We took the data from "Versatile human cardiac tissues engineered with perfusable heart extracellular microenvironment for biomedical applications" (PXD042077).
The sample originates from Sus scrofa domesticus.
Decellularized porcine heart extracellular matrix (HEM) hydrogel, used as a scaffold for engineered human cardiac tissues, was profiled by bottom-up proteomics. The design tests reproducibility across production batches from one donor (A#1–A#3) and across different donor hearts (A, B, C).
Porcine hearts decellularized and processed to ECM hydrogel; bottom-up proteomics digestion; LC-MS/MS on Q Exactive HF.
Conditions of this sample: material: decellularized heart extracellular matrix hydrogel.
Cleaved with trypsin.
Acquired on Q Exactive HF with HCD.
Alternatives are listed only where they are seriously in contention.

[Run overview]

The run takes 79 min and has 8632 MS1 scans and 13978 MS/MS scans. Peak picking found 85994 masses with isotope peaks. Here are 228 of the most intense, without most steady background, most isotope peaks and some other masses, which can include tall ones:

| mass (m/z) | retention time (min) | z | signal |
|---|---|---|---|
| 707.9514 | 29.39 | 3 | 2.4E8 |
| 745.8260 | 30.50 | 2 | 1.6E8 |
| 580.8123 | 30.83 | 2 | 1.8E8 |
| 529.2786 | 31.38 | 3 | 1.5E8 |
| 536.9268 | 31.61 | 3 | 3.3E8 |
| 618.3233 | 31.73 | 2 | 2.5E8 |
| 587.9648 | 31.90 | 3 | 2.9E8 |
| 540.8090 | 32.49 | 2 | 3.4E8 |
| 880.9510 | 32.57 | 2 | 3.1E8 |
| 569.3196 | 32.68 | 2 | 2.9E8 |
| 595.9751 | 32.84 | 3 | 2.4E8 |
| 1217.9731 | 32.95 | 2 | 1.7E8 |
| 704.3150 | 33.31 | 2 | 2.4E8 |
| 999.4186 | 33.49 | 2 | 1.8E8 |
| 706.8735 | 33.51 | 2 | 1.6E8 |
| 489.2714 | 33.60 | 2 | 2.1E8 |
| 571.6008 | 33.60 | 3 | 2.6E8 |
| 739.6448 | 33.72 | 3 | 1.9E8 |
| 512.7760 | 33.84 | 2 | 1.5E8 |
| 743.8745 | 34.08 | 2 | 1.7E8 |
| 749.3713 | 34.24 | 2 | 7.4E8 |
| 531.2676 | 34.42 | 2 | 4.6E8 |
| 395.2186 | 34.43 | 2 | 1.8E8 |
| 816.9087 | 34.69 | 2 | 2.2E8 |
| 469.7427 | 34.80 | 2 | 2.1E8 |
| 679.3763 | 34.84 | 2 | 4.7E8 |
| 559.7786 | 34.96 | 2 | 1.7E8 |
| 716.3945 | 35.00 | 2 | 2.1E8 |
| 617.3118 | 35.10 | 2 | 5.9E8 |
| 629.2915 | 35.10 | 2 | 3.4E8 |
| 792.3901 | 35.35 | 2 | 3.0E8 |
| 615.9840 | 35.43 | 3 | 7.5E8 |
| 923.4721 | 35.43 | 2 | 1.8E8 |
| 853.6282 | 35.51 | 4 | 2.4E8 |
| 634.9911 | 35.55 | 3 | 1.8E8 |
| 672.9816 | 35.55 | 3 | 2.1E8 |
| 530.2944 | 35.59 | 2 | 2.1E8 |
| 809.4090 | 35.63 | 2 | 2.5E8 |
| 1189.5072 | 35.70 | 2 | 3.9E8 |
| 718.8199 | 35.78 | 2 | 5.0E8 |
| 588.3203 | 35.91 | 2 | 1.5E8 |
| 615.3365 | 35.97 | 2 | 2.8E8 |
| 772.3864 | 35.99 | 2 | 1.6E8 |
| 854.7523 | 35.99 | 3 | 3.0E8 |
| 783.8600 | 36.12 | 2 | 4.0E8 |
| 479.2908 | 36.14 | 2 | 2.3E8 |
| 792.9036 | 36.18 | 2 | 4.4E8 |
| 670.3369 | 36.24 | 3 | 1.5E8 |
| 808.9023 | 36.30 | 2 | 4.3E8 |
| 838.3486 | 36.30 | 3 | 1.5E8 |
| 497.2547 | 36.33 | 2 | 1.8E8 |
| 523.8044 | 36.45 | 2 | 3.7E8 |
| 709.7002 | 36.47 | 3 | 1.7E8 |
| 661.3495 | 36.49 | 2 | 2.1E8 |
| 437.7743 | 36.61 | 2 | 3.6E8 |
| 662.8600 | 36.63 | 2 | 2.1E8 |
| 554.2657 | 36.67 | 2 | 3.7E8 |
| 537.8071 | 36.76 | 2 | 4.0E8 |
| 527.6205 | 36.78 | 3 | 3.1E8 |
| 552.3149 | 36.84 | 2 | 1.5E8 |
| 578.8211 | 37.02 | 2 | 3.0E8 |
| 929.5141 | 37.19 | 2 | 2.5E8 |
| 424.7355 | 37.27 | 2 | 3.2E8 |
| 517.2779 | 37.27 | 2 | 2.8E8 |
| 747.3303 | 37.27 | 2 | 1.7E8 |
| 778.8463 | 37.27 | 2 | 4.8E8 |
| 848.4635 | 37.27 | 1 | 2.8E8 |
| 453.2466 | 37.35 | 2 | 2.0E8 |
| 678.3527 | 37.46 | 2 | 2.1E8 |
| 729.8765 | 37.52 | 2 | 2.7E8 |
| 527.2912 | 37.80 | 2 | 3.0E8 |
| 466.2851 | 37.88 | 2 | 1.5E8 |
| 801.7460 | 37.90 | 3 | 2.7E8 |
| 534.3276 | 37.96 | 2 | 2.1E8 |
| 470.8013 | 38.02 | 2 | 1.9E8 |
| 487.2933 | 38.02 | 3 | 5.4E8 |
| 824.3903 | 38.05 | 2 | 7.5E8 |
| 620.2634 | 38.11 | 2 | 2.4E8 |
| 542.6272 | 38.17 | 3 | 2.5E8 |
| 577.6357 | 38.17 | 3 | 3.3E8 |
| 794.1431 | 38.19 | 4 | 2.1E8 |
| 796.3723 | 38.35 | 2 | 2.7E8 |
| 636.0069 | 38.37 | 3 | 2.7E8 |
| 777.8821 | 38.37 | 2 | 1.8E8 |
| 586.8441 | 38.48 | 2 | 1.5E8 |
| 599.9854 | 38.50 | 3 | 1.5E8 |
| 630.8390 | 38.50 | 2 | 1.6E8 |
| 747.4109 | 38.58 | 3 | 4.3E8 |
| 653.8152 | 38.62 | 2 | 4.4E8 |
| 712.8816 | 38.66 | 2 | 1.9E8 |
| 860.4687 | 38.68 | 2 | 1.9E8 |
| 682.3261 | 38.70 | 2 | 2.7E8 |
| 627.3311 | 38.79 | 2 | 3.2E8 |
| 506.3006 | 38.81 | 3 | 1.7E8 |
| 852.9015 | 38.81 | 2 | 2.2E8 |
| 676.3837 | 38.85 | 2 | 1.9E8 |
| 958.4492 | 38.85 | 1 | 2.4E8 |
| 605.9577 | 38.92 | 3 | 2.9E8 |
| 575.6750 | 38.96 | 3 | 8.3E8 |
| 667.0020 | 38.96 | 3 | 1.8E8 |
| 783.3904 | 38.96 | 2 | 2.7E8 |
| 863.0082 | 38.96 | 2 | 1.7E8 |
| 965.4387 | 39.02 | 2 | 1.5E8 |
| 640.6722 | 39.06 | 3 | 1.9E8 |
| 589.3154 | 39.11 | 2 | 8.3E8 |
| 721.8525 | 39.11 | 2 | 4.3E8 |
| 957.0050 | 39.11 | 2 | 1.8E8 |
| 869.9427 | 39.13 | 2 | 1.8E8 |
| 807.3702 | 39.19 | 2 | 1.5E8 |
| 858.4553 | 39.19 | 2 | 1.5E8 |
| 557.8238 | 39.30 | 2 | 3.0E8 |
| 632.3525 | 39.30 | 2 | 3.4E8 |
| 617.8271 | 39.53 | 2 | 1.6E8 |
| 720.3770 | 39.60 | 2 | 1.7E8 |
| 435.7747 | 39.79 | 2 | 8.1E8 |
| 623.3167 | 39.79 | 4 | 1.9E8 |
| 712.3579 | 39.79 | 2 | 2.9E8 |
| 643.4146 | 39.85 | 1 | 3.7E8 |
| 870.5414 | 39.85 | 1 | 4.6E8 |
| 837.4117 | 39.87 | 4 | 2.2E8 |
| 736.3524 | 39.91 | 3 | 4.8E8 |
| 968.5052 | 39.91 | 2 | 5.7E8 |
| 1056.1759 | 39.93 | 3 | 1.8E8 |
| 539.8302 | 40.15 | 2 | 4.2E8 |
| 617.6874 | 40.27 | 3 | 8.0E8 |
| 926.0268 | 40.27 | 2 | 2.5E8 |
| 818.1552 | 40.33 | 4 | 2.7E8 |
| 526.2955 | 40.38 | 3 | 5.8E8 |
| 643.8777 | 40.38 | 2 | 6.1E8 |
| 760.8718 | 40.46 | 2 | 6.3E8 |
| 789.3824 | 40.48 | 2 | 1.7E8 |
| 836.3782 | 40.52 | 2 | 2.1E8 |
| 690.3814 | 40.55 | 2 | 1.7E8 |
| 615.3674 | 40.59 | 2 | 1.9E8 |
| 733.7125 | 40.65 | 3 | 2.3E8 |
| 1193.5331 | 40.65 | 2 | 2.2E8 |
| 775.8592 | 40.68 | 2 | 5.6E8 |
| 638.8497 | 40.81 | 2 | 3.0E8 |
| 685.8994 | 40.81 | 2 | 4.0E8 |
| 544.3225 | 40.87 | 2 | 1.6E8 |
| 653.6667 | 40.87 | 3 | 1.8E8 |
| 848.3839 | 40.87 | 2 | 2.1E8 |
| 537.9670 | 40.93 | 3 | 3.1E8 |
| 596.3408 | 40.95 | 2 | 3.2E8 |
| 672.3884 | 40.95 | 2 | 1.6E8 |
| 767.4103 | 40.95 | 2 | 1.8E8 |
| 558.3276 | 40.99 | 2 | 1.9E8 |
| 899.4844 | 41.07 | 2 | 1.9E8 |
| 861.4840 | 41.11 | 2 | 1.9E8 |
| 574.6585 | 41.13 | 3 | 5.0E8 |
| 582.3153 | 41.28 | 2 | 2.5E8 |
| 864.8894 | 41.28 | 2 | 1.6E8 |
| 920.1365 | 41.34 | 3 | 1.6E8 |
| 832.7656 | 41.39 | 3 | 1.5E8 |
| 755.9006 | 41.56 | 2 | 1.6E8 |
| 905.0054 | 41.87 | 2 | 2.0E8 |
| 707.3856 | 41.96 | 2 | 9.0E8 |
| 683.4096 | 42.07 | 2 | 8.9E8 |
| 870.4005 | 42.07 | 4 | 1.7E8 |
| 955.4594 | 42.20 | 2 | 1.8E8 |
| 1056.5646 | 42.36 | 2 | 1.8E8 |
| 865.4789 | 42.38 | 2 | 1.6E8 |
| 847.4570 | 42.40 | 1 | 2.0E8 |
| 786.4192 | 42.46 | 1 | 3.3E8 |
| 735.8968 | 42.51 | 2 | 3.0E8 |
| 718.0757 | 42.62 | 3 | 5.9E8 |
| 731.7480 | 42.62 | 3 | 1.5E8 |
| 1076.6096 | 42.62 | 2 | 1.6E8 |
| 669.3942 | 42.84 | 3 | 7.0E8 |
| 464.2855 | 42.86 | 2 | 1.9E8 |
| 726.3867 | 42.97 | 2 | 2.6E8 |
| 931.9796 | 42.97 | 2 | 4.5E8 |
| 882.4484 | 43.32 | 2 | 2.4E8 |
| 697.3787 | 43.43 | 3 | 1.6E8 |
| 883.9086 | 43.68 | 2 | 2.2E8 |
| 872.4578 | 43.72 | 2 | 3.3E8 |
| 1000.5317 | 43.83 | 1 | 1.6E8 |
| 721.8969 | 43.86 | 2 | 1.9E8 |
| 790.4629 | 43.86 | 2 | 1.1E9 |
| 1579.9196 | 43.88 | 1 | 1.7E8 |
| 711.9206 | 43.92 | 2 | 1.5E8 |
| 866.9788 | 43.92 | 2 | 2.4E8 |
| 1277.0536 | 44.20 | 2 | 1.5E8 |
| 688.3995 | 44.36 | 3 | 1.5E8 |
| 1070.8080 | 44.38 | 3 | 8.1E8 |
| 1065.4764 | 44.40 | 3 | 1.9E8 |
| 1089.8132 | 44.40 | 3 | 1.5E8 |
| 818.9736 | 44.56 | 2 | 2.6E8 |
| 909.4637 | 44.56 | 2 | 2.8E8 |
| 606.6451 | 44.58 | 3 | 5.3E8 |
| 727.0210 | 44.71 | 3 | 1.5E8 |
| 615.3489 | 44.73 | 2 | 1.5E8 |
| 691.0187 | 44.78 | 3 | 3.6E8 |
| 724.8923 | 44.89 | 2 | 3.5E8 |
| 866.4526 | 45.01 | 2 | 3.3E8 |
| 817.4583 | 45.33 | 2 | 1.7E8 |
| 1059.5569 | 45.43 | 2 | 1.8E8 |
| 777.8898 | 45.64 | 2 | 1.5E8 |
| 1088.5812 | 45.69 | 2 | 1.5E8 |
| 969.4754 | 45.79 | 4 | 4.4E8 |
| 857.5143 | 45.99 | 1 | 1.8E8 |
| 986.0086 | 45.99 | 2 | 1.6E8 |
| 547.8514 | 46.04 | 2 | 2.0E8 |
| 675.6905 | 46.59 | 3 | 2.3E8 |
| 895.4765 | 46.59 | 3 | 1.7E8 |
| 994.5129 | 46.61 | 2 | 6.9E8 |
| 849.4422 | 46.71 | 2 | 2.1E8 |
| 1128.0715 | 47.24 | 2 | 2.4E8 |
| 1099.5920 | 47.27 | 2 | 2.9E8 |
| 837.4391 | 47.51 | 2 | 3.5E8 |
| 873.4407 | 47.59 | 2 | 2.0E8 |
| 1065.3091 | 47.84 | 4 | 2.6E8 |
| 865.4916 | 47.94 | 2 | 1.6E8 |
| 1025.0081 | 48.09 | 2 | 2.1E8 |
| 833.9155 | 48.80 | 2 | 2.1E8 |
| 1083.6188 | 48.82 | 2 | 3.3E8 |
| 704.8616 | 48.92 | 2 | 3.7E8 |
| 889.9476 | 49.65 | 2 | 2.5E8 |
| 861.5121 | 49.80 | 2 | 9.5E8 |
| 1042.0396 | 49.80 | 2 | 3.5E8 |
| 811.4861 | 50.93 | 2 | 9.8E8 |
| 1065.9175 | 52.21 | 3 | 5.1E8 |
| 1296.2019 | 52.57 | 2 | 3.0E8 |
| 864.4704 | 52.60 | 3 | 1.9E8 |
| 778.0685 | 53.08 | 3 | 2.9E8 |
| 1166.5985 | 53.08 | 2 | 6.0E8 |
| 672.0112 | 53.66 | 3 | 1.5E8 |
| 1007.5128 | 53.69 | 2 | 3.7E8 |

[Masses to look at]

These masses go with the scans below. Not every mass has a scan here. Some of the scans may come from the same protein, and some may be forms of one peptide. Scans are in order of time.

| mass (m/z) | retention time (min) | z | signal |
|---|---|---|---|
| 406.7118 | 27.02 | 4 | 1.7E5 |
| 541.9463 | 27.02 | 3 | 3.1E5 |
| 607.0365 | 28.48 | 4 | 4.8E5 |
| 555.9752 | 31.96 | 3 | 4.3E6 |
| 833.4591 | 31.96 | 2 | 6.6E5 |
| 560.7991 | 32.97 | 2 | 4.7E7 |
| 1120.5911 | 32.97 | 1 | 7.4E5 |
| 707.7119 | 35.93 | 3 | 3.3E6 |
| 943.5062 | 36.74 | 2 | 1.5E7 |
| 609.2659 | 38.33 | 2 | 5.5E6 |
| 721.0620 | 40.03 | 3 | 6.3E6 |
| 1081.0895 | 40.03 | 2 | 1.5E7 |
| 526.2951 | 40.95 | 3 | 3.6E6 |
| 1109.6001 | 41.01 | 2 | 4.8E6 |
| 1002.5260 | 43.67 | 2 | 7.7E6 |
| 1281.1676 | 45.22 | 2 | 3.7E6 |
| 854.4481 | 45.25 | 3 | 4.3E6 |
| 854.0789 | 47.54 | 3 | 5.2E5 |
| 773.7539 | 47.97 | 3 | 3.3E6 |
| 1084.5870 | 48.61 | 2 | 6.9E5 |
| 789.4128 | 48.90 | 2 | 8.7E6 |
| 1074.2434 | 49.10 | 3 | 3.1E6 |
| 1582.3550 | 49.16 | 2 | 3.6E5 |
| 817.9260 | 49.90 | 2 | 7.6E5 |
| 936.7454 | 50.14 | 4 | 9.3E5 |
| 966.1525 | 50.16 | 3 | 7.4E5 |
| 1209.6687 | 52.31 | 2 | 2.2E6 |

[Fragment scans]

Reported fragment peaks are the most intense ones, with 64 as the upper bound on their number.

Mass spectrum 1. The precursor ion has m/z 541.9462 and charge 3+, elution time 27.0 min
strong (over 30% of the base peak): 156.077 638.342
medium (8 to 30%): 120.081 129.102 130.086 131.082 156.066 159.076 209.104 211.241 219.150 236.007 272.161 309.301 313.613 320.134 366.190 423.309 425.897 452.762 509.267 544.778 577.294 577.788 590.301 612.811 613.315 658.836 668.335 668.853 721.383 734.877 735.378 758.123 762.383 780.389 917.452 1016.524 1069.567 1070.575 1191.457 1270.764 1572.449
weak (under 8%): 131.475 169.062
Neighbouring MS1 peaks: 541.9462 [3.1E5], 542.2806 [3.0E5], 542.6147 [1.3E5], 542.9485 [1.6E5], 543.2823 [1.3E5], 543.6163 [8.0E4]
Ranked matches:
  TGLQAHVWRPGAGHH	0.99
Source protein: Synaptopodin 2-like protein (A0A480SCG7)
Fragment matches:
131.082	a2
156.077	y1
159.076	b2
272.161	b3
366.190	y7^2
577.294	y10^2
590.301	b6-H2O
612.811	y11^2
613.315	y11^2 iso1
668.335	y12-NH3^2
734.877	b14^2
735.378	b14^2 iso1
917.452	y8
1016.524	y9

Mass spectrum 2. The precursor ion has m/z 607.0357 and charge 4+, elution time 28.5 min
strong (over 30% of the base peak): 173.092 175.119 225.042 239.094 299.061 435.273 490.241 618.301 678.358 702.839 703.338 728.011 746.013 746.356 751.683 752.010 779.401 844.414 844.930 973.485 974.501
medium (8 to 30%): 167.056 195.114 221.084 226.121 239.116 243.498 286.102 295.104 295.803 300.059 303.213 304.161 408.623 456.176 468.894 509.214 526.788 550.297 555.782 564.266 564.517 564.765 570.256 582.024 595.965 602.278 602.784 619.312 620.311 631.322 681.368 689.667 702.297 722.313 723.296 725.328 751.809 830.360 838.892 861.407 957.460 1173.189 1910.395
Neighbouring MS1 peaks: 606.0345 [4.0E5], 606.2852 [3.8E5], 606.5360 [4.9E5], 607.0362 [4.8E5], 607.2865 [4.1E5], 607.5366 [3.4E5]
Ranked matches: none found

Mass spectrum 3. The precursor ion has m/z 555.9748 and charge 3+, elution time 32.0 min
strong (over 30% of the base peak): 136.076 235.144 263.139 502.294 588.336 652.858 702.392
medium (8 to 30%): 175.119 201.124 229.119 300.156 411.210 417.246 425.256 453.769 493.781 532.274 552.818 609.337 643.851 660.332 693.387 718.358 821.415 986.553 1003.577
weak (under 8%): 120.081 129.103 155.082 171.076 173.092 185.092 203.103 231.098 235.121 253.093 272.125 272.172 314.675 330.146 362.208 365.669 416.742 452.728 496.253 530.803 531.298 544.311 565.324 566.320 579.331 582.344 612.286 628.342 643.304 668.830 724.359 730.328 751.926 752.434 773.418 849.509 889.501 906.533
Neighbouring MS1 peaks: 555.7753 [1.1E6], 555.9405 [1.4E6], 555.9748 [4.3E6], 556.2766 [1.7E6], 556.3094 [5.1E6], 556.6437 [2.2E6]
Ranked matches:
  YVVEATPGPGLGPRPR	0.99
Source protein: Synaptopodin 2-like protein (A0A480SCG7)
Fragment matches:
136.076	imm. Y
155.082	internal PG
173.092	internal AT
175.119	y1
201.124	internal VE-CO
229.119	internal VE
235.144	a2
263.139	b2
272.172	y2
300.156	internal VEA
362.208	b3
416.742	y8-NH3^2
425.256	y8^2
453.769	y9^2
493.781	y10-NH3^2
502.294	y10^2
552.818	y11^2
565.324	y5-NH3
579.331	y12-H2O^2
582.344	y5
588.336	y12^2
643.851	y13-H2O^2
652.858	y13^2
693.387	y14-H2O^2
702.392	y14^2
751.926	y15^2
752.434	y15^2 iso1
849.509	y8
889.501	y9-NH3
906.533	y9
986.553	y10-NH3
1003.577	y10
Likely also present: STTPDITGYR (2+), giving y4 496.253, y5 609.337, y6 724.359, y7 821.415

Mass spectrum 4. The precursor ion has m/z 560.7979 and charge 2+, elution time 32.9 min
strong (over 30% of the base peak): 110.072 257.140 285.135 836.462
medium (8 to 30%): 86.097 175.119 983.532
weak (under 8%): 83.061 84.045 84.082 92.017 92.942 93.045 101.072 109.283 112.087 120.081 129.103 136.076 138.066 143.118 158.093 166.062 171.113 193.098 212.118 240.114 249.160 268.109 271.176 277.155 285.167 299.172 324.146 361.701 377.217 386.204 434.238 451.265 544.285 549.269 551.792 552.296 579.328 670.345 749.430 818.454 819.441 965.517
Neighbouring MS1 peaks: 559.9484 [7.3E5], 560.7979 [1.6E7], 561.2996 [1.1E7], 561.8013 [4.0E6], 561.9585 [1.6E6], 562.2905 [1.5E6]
Ranked matches:
  HFSGLQYLR	0.99
Source protein: Lumican (LUM, A0A8D1H059)
Fragment matches:
84.045	imm. Q-NH3
86.097	imm. L/I
101.072	imm. Q
110.072	imm. H
112.087	imm. R-NH3
120.081	imm. F
136.076	imm. Y
143.118	internal GL-CO
158.093	y1-NH3
171.113	internal GL
175.119	y1
249.160	internal YL-CO
257.140	a2
271.176	y2-NH3
277.155	internal YL
285.135	b2
299.172	internal GLQ
386.204	internal SGLQ
434.238	y3-NH3
451.265	y3
551.792	precursor-H2O^2
552.296	precursor-H2O^2 iso1
579.328	y4
749.430	y6
818.454	y7-H2O
819.441	y7-NH3
836.462	y7
965.517	y8-H2O
983.532	y8

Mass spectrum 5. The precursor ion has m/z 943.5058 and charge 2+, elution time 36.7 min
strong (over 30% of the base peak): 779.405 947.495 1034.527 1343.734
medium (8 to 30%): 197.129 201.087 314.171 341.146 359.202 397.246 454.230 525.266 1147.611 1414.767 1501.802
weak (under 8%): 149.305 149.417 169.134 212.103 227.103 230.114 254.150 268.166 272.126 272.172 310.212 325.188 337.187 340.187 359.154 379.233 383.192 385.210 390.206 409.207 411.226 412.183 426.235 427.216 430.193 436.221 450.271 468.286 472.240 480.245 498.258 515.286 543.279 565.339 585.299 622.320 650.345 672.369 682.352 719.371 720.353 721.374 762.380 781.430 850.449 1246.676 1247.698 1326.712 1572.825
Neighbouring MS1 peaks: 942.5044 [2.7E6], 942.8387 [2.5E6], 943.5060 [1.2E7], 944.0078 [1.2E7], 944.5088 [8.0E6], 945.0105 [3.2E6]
Ranked matches:
  AELASAPVLSPAPPPESPR	0.99
Source protein: Synaptopodin 2-like protein (A0A480SCG7)
Fragment matches:
169.134	internal PV-CO
197.129	internal PV
201.087	b2
212.103	internal ASA-H2O
227.103	internal PE
230.114	internal ASA
268.166	internal APV
272.172	y2
310.212	internal PVL
314.171	b3
359.202	y3
385.210	b4
397.246	internal PVLS
454.230	b5-H2O
472.240	b5
515.286	a6
525.266	b6-H2O
543.279	b6
585.299	y5
622.320	b7-H2O
672.369	y13^2
682.352	y6
762.380	y7-NH3
779.405	y7
850.449	y8
947.495	y9
1034.527	y10
1147.611	y11
1246.676	y12
1326.712	y13-NH3
1343.734	y13
1414.767	y14
1501.802	y15
1572.825	y16

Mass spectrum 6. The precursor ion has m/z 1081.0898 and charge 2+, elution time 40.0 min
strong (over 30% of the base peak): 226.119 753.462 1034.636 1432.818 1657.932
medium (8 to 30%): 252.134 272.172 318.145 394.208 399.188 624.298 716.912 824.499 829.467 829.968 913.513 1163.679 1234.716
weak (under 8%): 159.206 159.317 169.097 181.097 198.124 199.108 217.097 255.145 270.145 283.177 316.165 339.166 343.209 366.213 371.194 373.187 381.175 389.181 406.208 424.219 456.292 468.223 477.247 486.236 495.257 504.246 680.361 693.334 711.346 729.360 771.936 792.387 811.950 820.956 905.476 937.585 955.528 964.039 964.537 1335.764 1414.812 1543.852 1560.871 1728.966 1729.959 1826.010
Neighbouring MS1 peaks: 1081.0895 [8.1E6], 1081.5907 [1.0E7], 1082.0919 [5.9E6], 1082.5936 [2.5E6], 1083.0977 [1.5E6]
Ranked matches:
  FSTPAPQPTAEPLAPTVLAPR	0.99
Source protein: Synaptopodin 2-like protein (A0A480SCG7)
Fragment matches:
169.097	internal PA
181.097	internal TP-H2O
198.124	internal PQ-CO
199.108	internal TP
217.097	b2-H2O
226.119	internal PQ
252.134	internal TPA-H2O
255.145	y2-NH3
270.145	internal TPA
272.172	y2
318.145	b3-H2O
343.209	y3
394.208	internal PAPQ
399.188	internal PTAE
424.219	internal PQPT
456.292	y4
486.236	b5-H2O
495.257	internal PQPTA
504.246	b5
624.298	internal PQPTAE
711.346	b7-H2O
716.912	y14^2
729.360	b7
753.462	y7
771.936	y15-H2O^2
820.956	y16-NH3^2
824.499	y8
829.467	y16^2
829.968	y16^2 iso1
913.513	y18^2
937.585	y9
955.528	y19-NH3^2
964.039	y19^2
964.537	y19^2 iso1
1034.636	y10
1163.679	y11
1234.716	y12
1335.764	y13
1414.812	y14-H2O
1432.818	y14
1543.852	y15-NH3
1560.871	y15
1657.932	y16
1728.966	y17
1729.959	y17 iso1
1826.010	y18

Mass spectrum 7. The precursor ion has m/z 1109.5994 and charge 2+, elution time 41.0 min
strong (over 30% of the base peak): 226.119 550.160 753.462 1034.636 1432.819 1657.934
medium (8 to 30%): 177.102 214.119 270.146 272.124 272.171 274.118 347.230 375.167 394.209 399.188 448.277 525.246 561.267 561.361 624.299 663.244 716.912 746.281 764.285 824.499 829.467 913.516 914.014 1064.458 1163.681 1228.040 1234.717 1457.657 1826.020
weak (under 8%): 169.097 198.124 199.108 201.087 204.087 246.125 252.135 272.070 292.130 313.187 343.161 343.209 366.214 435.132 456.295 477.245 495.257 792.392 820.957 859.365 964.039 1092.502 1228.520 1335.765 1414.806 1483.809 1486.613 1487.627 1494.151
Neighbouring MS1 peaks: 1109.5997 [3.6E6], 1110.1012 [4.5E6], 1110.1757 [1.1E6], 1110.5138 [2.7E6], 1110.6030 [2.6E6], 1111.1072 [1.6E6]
Relative to scan 6, the neutral mass is about 57.02 Da heavier. The peaks in common include that scan's y13, y14, y14^2, y16, y16^2, y18, y18^2 and y19^2. Shifted by that mass: that scan's b5 to 561.267.
Ranked matches:
  (cam)-FSTPAPQPTAEPLAPTVLAPR	0.65
Source protein: Synaptopodin 2-like protein (A0A480SCG7), if the peptide is right
Fragment matches:
169.097	internal PA
177.102	a1
198.124	internal PQ-CO
199.108	internal TP
201.087	internal AE
226.119	internal PQ
252.135	internal TPA-H2O
270.146	internal TPA
272.171	y2
274.118	b2-H2O
292.130	b2
343.209	y3
375.167	b3-H2O
394.209	internal PAPQ
399.188	internal PTAE
456.295	y4
495.257	internal PQPTA
561.267	b5
624.299	internal PQPTAE
716.912	y14^2
753.462	y7
820.957	y16-NH3^2
824.499	y8
829.467	y16^2
913.516	y18^2
914.014	y18^2 iso1
964.039	y19^2
1034.636	y10
1163.681	y11
1234.717	y12
1335.765	y13
1414.806	y14-H2O
1432.819	y14
1657.934	y16
1826.020	y18

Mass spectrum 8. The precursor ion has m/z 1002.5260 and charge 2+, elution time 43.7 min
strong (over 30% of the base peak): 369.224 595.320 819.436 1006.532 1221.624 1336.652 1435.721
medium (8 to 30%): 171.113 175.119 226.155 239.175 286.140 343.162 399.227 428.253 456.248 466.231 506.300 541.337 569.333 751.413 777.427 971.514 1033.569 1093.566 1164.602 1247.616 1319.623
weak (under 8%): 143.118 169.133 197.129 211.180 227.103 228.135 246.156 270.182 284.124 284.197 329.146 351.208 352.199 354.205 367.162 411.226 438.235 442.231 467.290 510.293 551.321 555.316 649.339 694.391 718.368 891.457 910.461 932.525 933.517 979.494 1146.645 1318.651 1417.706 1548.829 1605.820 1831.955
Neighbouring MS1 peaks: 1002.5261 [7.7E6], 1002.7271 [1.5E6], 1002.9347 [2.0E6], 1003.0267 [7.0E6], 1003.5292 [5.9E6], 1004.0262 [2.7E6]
Ranked matches:
  GLLDGLVN(deam)GASPSAGVPEPPR	0.99
Source protein: Synaptopodin 2-like protein (A0A480SCG7)
Fragment matches:
143.118	a2
169.133	internal VP-CO
171.113	b2
175.119	y1
197.129	internal VP
227.103	internal PE
228.135	internal AGV
270.182	internal GLV
284.197	b3
286.140	internal LDG
343.162	internal VN(deam)GA
352.199	y3-NH3
369.224	y3
399.227	b4
428.253	a5
438.235	b5-H2O
456.248	b5
541.337	a6
551.321	b6-H2O
569.333	b6
595.320	y5
694.391	y6
718.368	y15^2
751.413	y7
1006.532	y10
1093.566	y11
1164.602	y12
1221.624	y13
1318.651	y14-H2O
1319.623	y14-NH3
1336.652	y14
1417.706	y15-H2O
1435.721	y15
1605.820	y17

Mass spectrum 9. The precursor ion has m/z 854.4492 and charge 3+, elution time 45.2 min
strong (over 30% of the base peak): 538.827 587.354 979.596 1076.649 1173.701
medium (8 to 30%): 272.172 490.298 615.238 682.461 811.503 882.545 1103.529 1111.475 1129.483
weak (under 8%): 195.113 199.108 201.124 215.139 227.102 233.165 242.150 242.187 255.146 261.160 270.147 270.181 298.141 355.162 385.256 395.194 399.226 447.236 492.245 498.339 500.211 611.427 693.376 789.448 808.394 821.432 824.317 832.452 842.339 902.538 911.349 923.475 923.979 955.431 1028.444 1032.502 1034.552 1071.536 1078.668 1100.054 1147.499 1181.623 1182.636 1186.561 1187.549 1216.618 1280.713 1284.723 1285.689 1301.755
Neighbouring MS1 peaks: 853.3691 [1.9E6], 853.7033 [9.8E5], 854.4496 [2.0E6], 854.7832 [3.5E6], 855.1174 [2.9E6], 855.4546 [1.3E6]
Ranked matches:
  LSSPSWEDGSTLQPPPAEALLLPR	0.99
Source protein: Synaptopodin 2-like protein (A0A480SCG7)
Fragment matches:
195.113	internal PP
201.124	b2
215.139	internal TL
242.150	internal LQ
255.146	y2-NH3
270.147	b3-H2O
272.172	y2
298.141	internal PAE
385.256	y3
395.194	internal PPAE
490.298	y9^2
492.245	internal PPPAE
498.339	y4
538.827	y10^2
587.354	y11^2
611.427	y5
615.238	internal PSWED
682.461	y6
811.503	y7
882.545	y8
979.596	y9
1028.444	b10-H2O
1076.649	y10
1129.483	b11-H2O
1147.499	b11
1173.701	y11
1284.723	y12-NH3
1301.755	y12
Likely also present: FLVHDSFWALPEQFLGNKVDSYGGFLHYK (4+), giving b2 261.160, y3 447.236, y7 821.432, b8 1032.502, b9 1103.529, y10 1186.561, b10 1216.618

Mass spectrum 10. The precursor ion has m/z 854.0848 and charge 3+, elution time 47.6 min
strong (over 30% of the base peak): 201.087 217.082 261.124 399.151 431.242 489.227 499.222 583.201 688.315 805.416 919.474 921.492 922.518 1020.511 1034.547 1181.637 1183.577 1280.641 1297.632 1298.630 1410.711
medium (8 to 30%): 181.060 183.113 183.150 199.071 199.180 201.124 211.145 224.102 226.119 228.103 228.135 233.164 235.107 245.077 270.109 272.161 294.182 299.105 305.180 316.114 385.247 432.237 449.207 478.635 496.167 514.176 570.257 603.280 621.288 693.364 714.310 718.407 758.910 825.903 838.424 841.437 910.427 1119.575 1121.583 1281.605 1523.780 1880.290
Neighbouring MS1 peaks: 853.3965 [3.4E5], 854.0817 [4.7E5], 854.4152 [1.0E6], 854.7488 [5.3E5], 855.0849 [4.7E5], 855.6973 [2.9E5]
Ranked matches:
  ESAEDSFLSAIINYTNSSTVHFK	0.90
Source protein: Afadin (AFDN, A0A286ZM64)
Fragment matches:
199.071	b2-H2O
217.082	b2
270.109	b3-H2O
272.161	internal LSA
294.182	y2
316.114	internal AED
385.247	internal LSAI
399.151	b4-H2O
431.242	y3
514.176	b5-H2O
805.416	y7
841.437	y15^2
919.474	y8
1020.511	y9
1183.577	y10
1297.632	y11
1298.630	y11 iso1
1410.711	y12
1523.780	y13

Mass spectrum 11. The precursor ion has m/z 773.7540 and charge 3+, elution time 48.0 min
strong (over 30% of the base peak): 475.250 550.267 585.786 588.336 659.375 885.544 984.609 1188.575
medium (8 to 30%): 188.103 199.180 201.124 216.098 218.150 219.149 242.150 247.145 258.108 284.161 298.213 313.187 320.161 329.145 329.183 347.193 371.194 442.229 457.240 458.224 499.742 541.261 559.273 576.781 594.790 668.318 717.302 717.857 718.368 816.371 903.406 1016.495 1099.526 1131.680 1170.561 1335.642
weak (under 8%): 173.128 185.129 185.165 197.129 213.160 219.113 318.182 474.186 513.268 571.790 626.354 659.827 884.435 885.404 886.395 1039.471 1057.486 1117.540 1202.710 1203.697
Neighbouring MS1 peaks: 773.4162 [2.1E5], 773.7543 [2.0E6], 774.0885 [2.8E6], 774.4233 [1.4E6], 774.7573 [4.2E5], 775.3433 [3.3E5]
Ranked matches:
  NTEEKDVSLTAFVLIALQEAK	0.99
Source protein: Complement C3 (C3, P01025)
Fragment matches:
185.129	internal IA
185.165	internal VL-CO
188.103	a2
201.124	y2-NH3
213.160	internal VL
216.098	b2
218.150	y2
219.113	internal AF
219.149	internal FV-CO
242.150	internal LQ
247.145	internal FV
258.108	internal QE
298.213	internal LIA
313.187	internal ALQ
318.182	internal AFV
320.161	internal TAF
329.145	internal QEA
329.183	y3-H2O
347.193	y3
371.194	internal LQE
442.229	internal ALQE
457.240	y4-H2O
458.224	y4-NH3
474.186	b4
475.250	y4
499.742	b9-H2O^2
550.267	b10-H2O^2
559.273	b10^2
585.786	b11-H2O^2
588.336	y5
594.790	b11^2
659.375	y6
668.318	b12^2
717.302	b6
717.857	b13^2
816.371	b7
885.404	b8-H2O
885.544	y8
903.406	b8
984.609	y9
1016.495	b9
1099.526	b10-H2O
1117.540	b10
1131.680	y10
1170.561	b11-H2O
1188.575	b11
1202.710	y11
1335.642	b12

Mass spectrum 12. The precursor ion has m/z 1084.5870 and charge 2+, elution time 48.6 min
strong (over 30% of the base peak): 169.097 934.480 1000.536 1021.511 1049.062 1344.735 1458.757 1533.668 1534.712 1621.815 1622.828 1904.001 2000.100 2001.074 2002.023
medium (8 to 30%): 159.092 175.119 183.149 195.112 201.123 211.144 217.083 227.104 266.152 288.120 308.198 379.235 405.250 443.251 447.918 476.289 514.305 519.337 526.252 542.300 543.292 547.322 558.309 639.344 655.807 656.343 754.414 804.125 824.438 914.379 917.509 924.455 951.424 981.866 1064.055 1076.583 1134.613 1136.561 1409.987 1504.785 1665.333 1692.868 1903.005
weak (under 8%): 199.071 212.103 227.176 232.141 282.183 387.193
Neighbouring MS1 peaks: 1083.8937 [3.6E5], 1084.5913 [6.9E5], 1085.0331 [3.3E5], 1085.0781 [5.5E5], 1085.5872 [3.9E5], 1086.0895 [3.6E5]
Ranked matches:
  APPPIAYNPLLSPFFPQ(deam)AAR	0.90
Source protein: Synaptopodin 2-like protein (A0A480SCG7)
Fragment matches:
169.097	b2
175.119	y1
183.149	internal PI-CO
195.112	internal PP
201.123	internal LS
211.144	internal PI
212.103	internal NP
227.104	internal PQ(deam)
227.176	internal LL
266.152	b3
282.183	internal PIA
308.198	internal PPI
379.235	internal PPIA
405.250	internal PPPI
476.289	b5
526.252	y5-NH3
542.300	internal PPIAY
543.292	y5
547.322	b6
656.343	internal PPIAYN
824.438	b8
934.480	y8
1000.536	y18^2
1021.511	y9
1049.062	y19^2
1134.613	y10
1344.735	y12
1458.757	y13
1621.815	y14
1622.828	y14 iso1
1692.868	y15
1903.005	y17
1904.001	y17 iso1
2000.100	y18

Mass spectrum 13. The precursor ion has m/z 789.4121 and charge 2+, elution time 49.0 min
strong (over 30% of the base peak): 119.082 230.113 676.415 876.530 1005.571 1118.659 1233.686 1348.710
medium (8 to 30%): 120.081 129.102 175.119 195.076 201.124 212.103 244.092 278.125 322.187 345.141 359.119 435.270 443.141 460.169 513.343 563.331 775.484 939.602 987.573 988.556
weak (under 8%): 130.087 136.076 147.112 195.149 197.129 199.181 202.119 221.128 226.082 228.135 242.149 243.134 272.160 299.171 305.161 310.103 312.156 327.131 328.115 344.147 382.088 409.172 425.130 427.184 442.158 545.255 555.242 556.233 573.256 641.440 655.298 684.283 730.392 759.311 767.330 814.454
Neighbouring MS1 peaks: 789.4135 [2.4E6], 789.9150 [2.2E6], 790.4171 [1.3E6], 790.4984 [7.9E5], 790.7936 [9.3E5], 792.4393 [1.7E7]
Ranked matches:
  TQDDIETVLQLFR	0.99
Source protein: KN motif and ankyrin repeat domain-containing protein 2 (KANK2, A0A4X1VJ09)
Fragment matches:
120.081	imm. F
175.119	y1
201.124	internal TV
202.119	a2
212.103	b2-H2O
230.113	b2
242.149	internal LQ
243.134	internal IE
244.092	internal QD
305.161	y2-NH3
322.187	y2
327.131	b3-H2O
328.115	b3-NH3
344.147	internal DDI
345.141	b3
359.119	internal QDD
435.270	y3
442.158	b4-H2O
443.141	b4-NH3
460.169	b4
545.255	a5
555.242	b5-H2O
563.331	y4
573.256	b5
676.415	y5
684.283	b6-H2O
775.484	y6
876.530	y7
988.556	y8-NH3
1005.571	y8
1118.659	y9
1233.686	y10
1348.710	y11

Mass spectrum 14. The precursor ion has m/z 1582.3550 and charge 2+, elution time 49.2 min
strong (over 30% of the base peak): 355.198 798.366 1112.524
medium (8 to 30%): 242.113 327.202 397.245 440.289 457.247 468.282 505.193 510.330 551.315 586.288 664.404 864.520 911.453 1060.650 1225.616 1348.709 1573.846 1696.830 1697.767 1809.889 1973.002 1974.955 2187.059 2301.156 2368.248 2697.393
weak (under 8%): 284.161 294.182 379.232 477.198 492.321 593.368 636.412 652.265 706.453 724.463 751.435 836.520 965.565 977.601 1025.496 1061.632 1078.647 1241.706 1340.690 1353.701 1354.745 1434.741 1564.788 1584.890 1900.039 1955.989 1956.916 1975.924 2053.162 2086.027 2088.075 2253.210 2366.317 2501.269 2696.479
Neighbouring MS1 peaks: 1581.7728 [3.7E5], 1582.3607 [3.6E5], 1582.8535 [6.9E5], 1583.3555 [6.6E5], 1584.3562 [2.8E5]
Ranked matches:
  LPSGLPVSLLTLYLDNNKISNIPDEYFK	0.99
Source protein: Lumican (LUM, A0A8D1H059)
Fragment matches:
242.113	internal PSG
284.161	internal PVS
294.182	y2
327.202	a4
355.198	b4
397.245	internal LPVS
440.289	a5
457.247	y3
468.282	b5
505.193	internal PDEY
510.330	internal PVSLL
551.315	internal PSGLPV
586.288	y4
636.412	a7
652.265	internal PDEYF
664.404	b7
751.435	b8
798.366	y6
836.520	a9
864.520	b9
911.453	y7
977.601	b10
1025.496	y8
1060.650	b11-H2O
1078.647	b11
1112.524	y9
1225.616	y10
1348.709	y23^2
1353.701	y11
1564.788	y13-NH3
1573.846	precursor-NH3^2
1696.830	y14
1809.889	y15
2086.027	y17
2366.317	b22

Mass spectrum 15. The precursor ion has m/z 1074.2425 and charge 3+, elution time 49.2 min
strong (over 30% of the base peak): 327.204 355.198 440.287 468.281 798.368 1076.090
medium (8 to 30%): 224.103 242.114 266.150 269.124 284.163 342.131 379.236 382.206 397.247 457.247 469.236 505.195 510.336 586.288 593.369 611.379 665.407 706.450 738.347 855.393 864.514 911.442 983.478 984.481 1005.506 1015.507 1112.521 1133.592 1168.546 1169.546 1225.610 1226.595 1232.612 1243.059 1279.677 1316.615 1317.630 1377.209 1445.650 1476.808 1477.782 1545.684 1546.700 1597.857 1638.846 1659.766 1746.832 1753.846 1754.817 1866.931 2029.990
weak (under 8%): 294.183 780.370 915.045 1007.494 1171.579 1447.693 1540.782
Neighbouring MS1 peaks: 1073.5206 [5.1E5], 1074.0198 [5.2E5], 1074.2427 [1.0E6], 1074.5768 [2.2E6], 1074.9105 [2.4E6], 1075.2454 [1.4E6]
Ranked matches:
  LPSGLPVSLLTLYLDNNK(cam)ISNIPDEYFK	0.30
  LPSGLPVSLLTLYLD(cam)NNKISNIPDEYFK	0.10
Source protein: Lumican (LUM, A0A8D1H059), if the peptide is right
Fragment matches, assuming the first:
224.103	internal PSG-H2O
242.114	internal PSG
266.150	internal PVS-H2O
284.163	internal PVS
294.183	y2
327.204	a4
342.131	internal PDE
355.198	b4
397.247	internal LPVS
440.287	a5
457.247	y3
468.281	b5
505.195	internal PDEY
586.288	y4
611.379	internal PVSLLT
780.370	y6-H2O
798.368	y6
864.514	b9
911.442	y7
1007.494	y8-H2O
1015.507	y16^2
1112.521	y9
1225.610	y10
1377.209	y23^2
1753.846	y14
1866.931	y15
2029.990	y16

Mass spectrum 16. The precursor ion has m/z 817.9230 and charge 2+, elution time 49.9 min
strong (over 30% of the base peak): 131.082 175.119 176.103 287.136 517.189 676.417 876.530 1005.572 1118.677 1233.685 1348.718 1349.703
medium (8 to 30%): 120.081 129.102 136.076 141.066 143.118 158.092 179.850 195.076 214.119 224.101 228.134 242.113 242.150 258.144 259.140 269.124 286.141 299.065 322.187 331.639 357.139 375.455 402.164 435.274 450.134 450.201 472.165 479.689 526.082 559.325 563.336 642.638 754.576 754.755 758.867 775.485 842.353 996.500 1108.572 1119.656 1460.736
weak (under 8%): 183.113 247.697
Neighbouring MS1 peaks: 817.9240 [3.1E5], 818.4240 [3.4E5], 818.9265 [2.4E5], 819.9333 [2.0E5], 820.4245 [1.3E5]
Against scan 13, the neutral mass is about 57.02 Da heavier. The peaks in common include that scan's y4, y5, y6, y7, y8, y9, y10 and y11. Moved by the same mass: that scan's b2 to 287.136, b3 to 402.164, b4 to 517.189.
Ranked matches:
  (cam)-TQDDIETVLQLFR	0.75
Source protein: KN motif and ankyrin repeat domain-containing protein 2 (KANK2, A0A4X1VJ09), if the peptide is right
Fragment matches:
120.081	imm. F
131.082	a1
158.092	y1-NH3
175.119	y1
242.150	internal LQ
259.140	a2
269.124	b2-H2O
287.136	b2
322.187	y2
402.164	b3
435.274	y3
517.189	b4
563.336	y4
676.417	y5
775.485	y6
842.353	b7-H2O
876.530	y7
1005.572	y8
1118.677	y9
1233.685	y10
1348.718	y11
1460.736	b12

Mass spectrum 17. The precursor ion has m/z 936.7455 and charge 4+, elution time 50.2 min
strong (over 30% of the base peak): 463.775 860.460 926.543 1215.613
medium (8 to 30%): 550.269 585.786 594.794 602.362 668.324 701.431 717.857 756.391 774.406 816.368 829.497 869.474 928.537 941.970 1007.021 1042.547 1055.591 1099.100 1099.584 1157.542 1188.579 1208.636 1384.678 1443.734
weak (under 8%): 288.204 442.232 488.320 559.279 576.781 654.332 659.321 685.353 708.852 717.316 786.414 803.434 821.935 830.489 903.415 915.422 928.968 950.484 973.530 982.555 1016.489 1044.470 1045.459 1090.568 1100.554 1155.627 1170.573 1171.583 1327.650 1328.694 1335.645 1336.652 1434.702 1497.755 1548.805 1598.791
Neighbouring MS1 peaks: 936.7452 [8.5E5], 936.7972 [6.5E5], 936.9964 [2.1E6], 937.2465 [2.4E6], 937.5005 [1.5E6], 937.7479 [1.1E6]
Against scan 11, this peptide measures about 1424.71 Da heavier. Shared peaks include that scan's b8, b9, b10^2, b11, b11^2, b12, b12^2 and b13^2.
Ranked matches:
  NTEEKDVSLTAFVLIALQEAKDIC(cam)EPQVNSLLR	0.99
Source protein: Complement C3 (C3, P01025)
Fragment matches:
288.204	y2
442.232	internal ALQE
463.775	y8^2
488.320	y4
550.269	b10-H2O^2
559.279	b10^2
585.786	b11-H2O^2
594.794	b11^2
602.362	y5
659.321	b12-H2O^2
668.324	b12^2
701.431	y6
708.852	b13-H2O^2
717.316	b6
717.857	b13^2
774.406	b14^2
786.414	y13^2
816.368	b7
821.935	y14^2
829.497	y7
903.415	b8
926.543	y8
941.970	y16-NH3^2
950.484	y16^2
1007.021	y17^2
1016.489	b9
1042.547	y18^2
1055.591	y9
1090.568	y19-NH3^2
1099.100	y19^2
1155.627	y20^2
1170.573	b11-H2O
1188.579	b11
1208.636	b22^2
1215.613	y10
1328.694	y11
1335.645	b12
1336.652	b12 iso1
1434.702	b13
1443.734	y12

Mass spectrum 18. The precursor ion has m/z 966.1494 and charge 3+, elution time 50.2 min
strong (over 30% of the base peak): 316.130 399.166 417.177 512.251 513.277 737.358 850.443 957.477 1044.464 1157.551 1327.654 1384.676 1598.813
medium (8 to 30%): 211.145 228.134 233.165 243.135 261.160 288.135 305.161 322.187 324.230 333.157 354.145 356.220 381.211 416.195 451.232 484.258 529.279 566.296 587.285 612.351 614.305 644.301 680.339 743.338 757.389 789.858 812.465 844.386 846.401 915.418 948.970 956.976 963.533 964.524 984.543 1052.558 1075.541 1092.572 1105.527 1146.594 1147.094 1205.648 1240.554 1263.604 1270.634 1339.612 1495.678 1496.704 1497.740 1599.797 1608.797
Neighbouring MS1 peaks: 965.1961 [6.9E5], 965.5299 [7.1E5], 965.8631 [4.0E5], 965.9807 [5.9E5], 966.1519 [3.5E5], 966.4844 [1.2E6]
Ranked matches:
  INFDDSKDGLSAWELIELIGNGQFSK	0.99
Source protein: Switch-associated protein 70 (SWAP70, A0A0B8RVF9)
Fragment matches:
228.134	b2
333.157	internal GQF
356.220	internal ELI
381.211	y3
566.296	y5
680.339	y6
737.358	y7
789.858	b14^2
846.401	b15^2
850.443	y8
963.533	y9
1075.541	y10-NH3
1092.572	y10
1105.527	b10
1146.594	y21^2
1147.094	y21^2 iso1
1157.551	b21-NH3^2
1205.648	y11
1263.604	b12

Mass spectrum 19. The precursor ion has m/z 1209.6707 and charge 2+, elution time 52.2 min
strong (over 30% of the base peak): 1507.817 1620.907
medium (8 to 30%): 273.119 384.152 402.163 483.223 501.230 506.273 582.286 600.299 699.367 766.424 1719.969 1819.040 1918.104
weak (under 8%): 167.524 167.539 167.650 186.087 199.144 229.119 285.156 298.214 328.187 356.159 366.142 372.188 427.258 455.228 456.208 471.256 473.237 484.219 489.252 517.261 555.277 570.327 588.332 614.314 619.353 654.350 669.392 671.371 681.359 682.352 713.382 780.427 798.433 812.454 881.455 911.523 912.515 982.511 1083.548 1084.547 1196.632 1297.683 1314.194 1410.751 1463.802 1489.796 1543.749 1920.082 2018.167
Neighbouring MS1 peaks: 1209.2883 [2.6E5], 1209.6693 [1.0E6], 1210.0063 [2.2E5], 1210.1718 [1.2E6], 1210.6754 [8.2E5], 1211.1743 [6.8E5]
Ranked matches:
  ESGQVVVVLPLTITTDFIPSFR	0.99
Source protein: Complement C3 (C3, P01025)
Fragment matches:
186.087	internal GQ
199.144	internal VV
273.119	internal SGQ
285.156	internal GQV
298.214	internal VVV
372.188	internal SGQV
384.152	b4-H2O
402.163	b4
473.237	a5
483.223	b5-H2O
501.230	b5
506.273	y4
582.286	b6-H2O
600.299	b6
619.353	y5
671.371	a7
681.359	b7-H2O
699.367	b7
766.424	y6
780.427	b8-H2O
798.433	b8
881.455	y7
911.523	b9
1083.548	y9
1084.547	y9 iso1
1196.632	y10
1297.683	y11
1410.751	y12
1489.796	y13-H2O
1507.817	y13
1620.907	y14
1719.969	y15
1819.040	y16
1918.104	y17

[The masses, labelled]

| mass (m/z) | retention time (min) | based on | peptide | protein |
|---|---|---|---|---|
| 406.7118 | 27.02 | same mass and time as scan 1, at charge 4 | TGLQAHVWRPGAGHH | Synaptopodin 2-like protein (A0A480SCG7) |
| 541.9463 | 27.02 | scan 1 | TGLQAHVWRPGAGHH | Synaptopodin 2-like protein (A0A480SCG7) |
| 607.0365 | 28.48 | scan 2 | unassigned | - |
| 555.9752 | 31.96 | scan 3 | YVVEATPGPGLGPRPR | Synaptopodin 2-like protein (A0A480SCG7) |
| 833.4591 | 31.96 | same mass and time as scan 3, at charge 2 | YVVEATPGPGLGPRPR | Synaptopodin 2-like protein (A0A480SCG7) |
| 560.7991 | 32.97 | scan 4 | HFSGLQYLR | LUM |
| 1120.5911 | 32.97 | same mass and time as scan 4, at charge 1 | HFSGLQYLR | LUM |
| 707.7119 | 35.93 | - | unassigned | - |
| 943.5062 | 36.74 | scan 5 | AELASAPVLSPAPPPESPR | Synaptopodin 2-like protein (A0A480SCG7) |
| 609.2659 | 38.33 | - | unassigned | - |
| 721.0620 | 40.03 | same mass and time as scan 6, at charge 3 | FSTPAPQPTAEPLAPTVLAPR | Synaptopodin 2-like protein (A0A480SCG7) |
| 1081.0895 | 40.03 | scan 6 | FSTPAPQPTAEPLAPTVLAPR | Synaptopodin 2-like protein (A0A480SCG7) |
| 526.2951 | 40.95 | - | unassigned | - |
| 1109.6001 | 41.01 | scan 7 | (cam)-FSTPAPQPTAEPLAPTVLAPR (uncertain) | Synaptopodin 2-like protein (A0A480SCG7), if the peptide is right |
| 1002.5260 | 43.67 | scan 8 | GLLDGLVN(deam)GASPSAGVPEPPR | Synaptopodin 2-like protein (A0A480SCG7) |
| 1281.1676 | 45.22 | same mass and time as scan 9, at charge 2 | LSSPSWEDGSTLQPPPAEALLLPR | Synaptopodin 2-like protein (A0A480SCG7) |
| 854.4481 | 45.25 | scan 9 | LSSPSWEDGSTLQPPPAEALLLPR | Synaptopodin 2-like protein (A0A480SCG7) |
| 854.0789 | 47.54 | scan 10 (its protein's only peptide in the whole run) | ESAEDSFLSAIINYTNSSTVHFK | AFDN (rests on one peptide) |
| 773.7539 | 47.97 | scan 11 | NTEEKDVSLTAFVLIALQEAK | C3 |
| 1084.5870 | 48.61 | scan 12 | APPPIAYNPLLSPFFPQ(deam)AAR | Synaptopodin 2-like protein (A0A480SCG7) |
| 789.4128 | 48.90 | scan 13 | TQDDIETVLQLFR | KANK2 |
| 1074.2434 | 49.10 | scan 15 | LPSGLPVSLLTLYLDNNK(cam)ISNIPDEYFK (only a guess) | LUM, if the peptide is right |
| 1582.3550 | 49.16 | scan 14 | LPSGLPVSLLTLYLDNNKISNIPDEYFK | LUM |
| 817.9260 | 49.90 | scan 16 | (cam)-TQDDIETVLQLFR (uncertain) | KANK2, if the peptide is right |
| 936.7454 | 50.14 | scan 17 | NTEEKDVSLTAFVLIALQEAKDIC(cam)EPQVNSLLR | C3 |
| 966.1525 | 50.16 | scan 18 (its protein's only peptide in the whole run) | INFDDSKDGLSAWELIELIGNGQFSK | SWAP70 (rests on one peptide) |
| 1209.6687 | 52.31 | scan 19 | ESGQVVVVLPLTITTDFIPSFR | C3 |

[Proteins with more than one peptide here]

- Scans 1, 3, 5, 6, 8, 9 and 12: 7 peptides of Synaptopodin 2-like protein (A0A480SCG7). These scans cover residues 199-222, 734-754, 773-788, 808-827, 891-911, 923-941 and 964-978 of its 978 residues. Scan 7 may belong here too.
- Scans 4 and 14: 2 peptides of Lumican (LUM, A0A8D1H059). These scans cover residues 211-247 of its 350 residues. Scan 15 may belong here too.
- Scans 11, 17 and 19: 3 peptides of Complement C3 (C3, P01025). These scans cover residues 507-528 and 1133-1165 of its 1661 residues.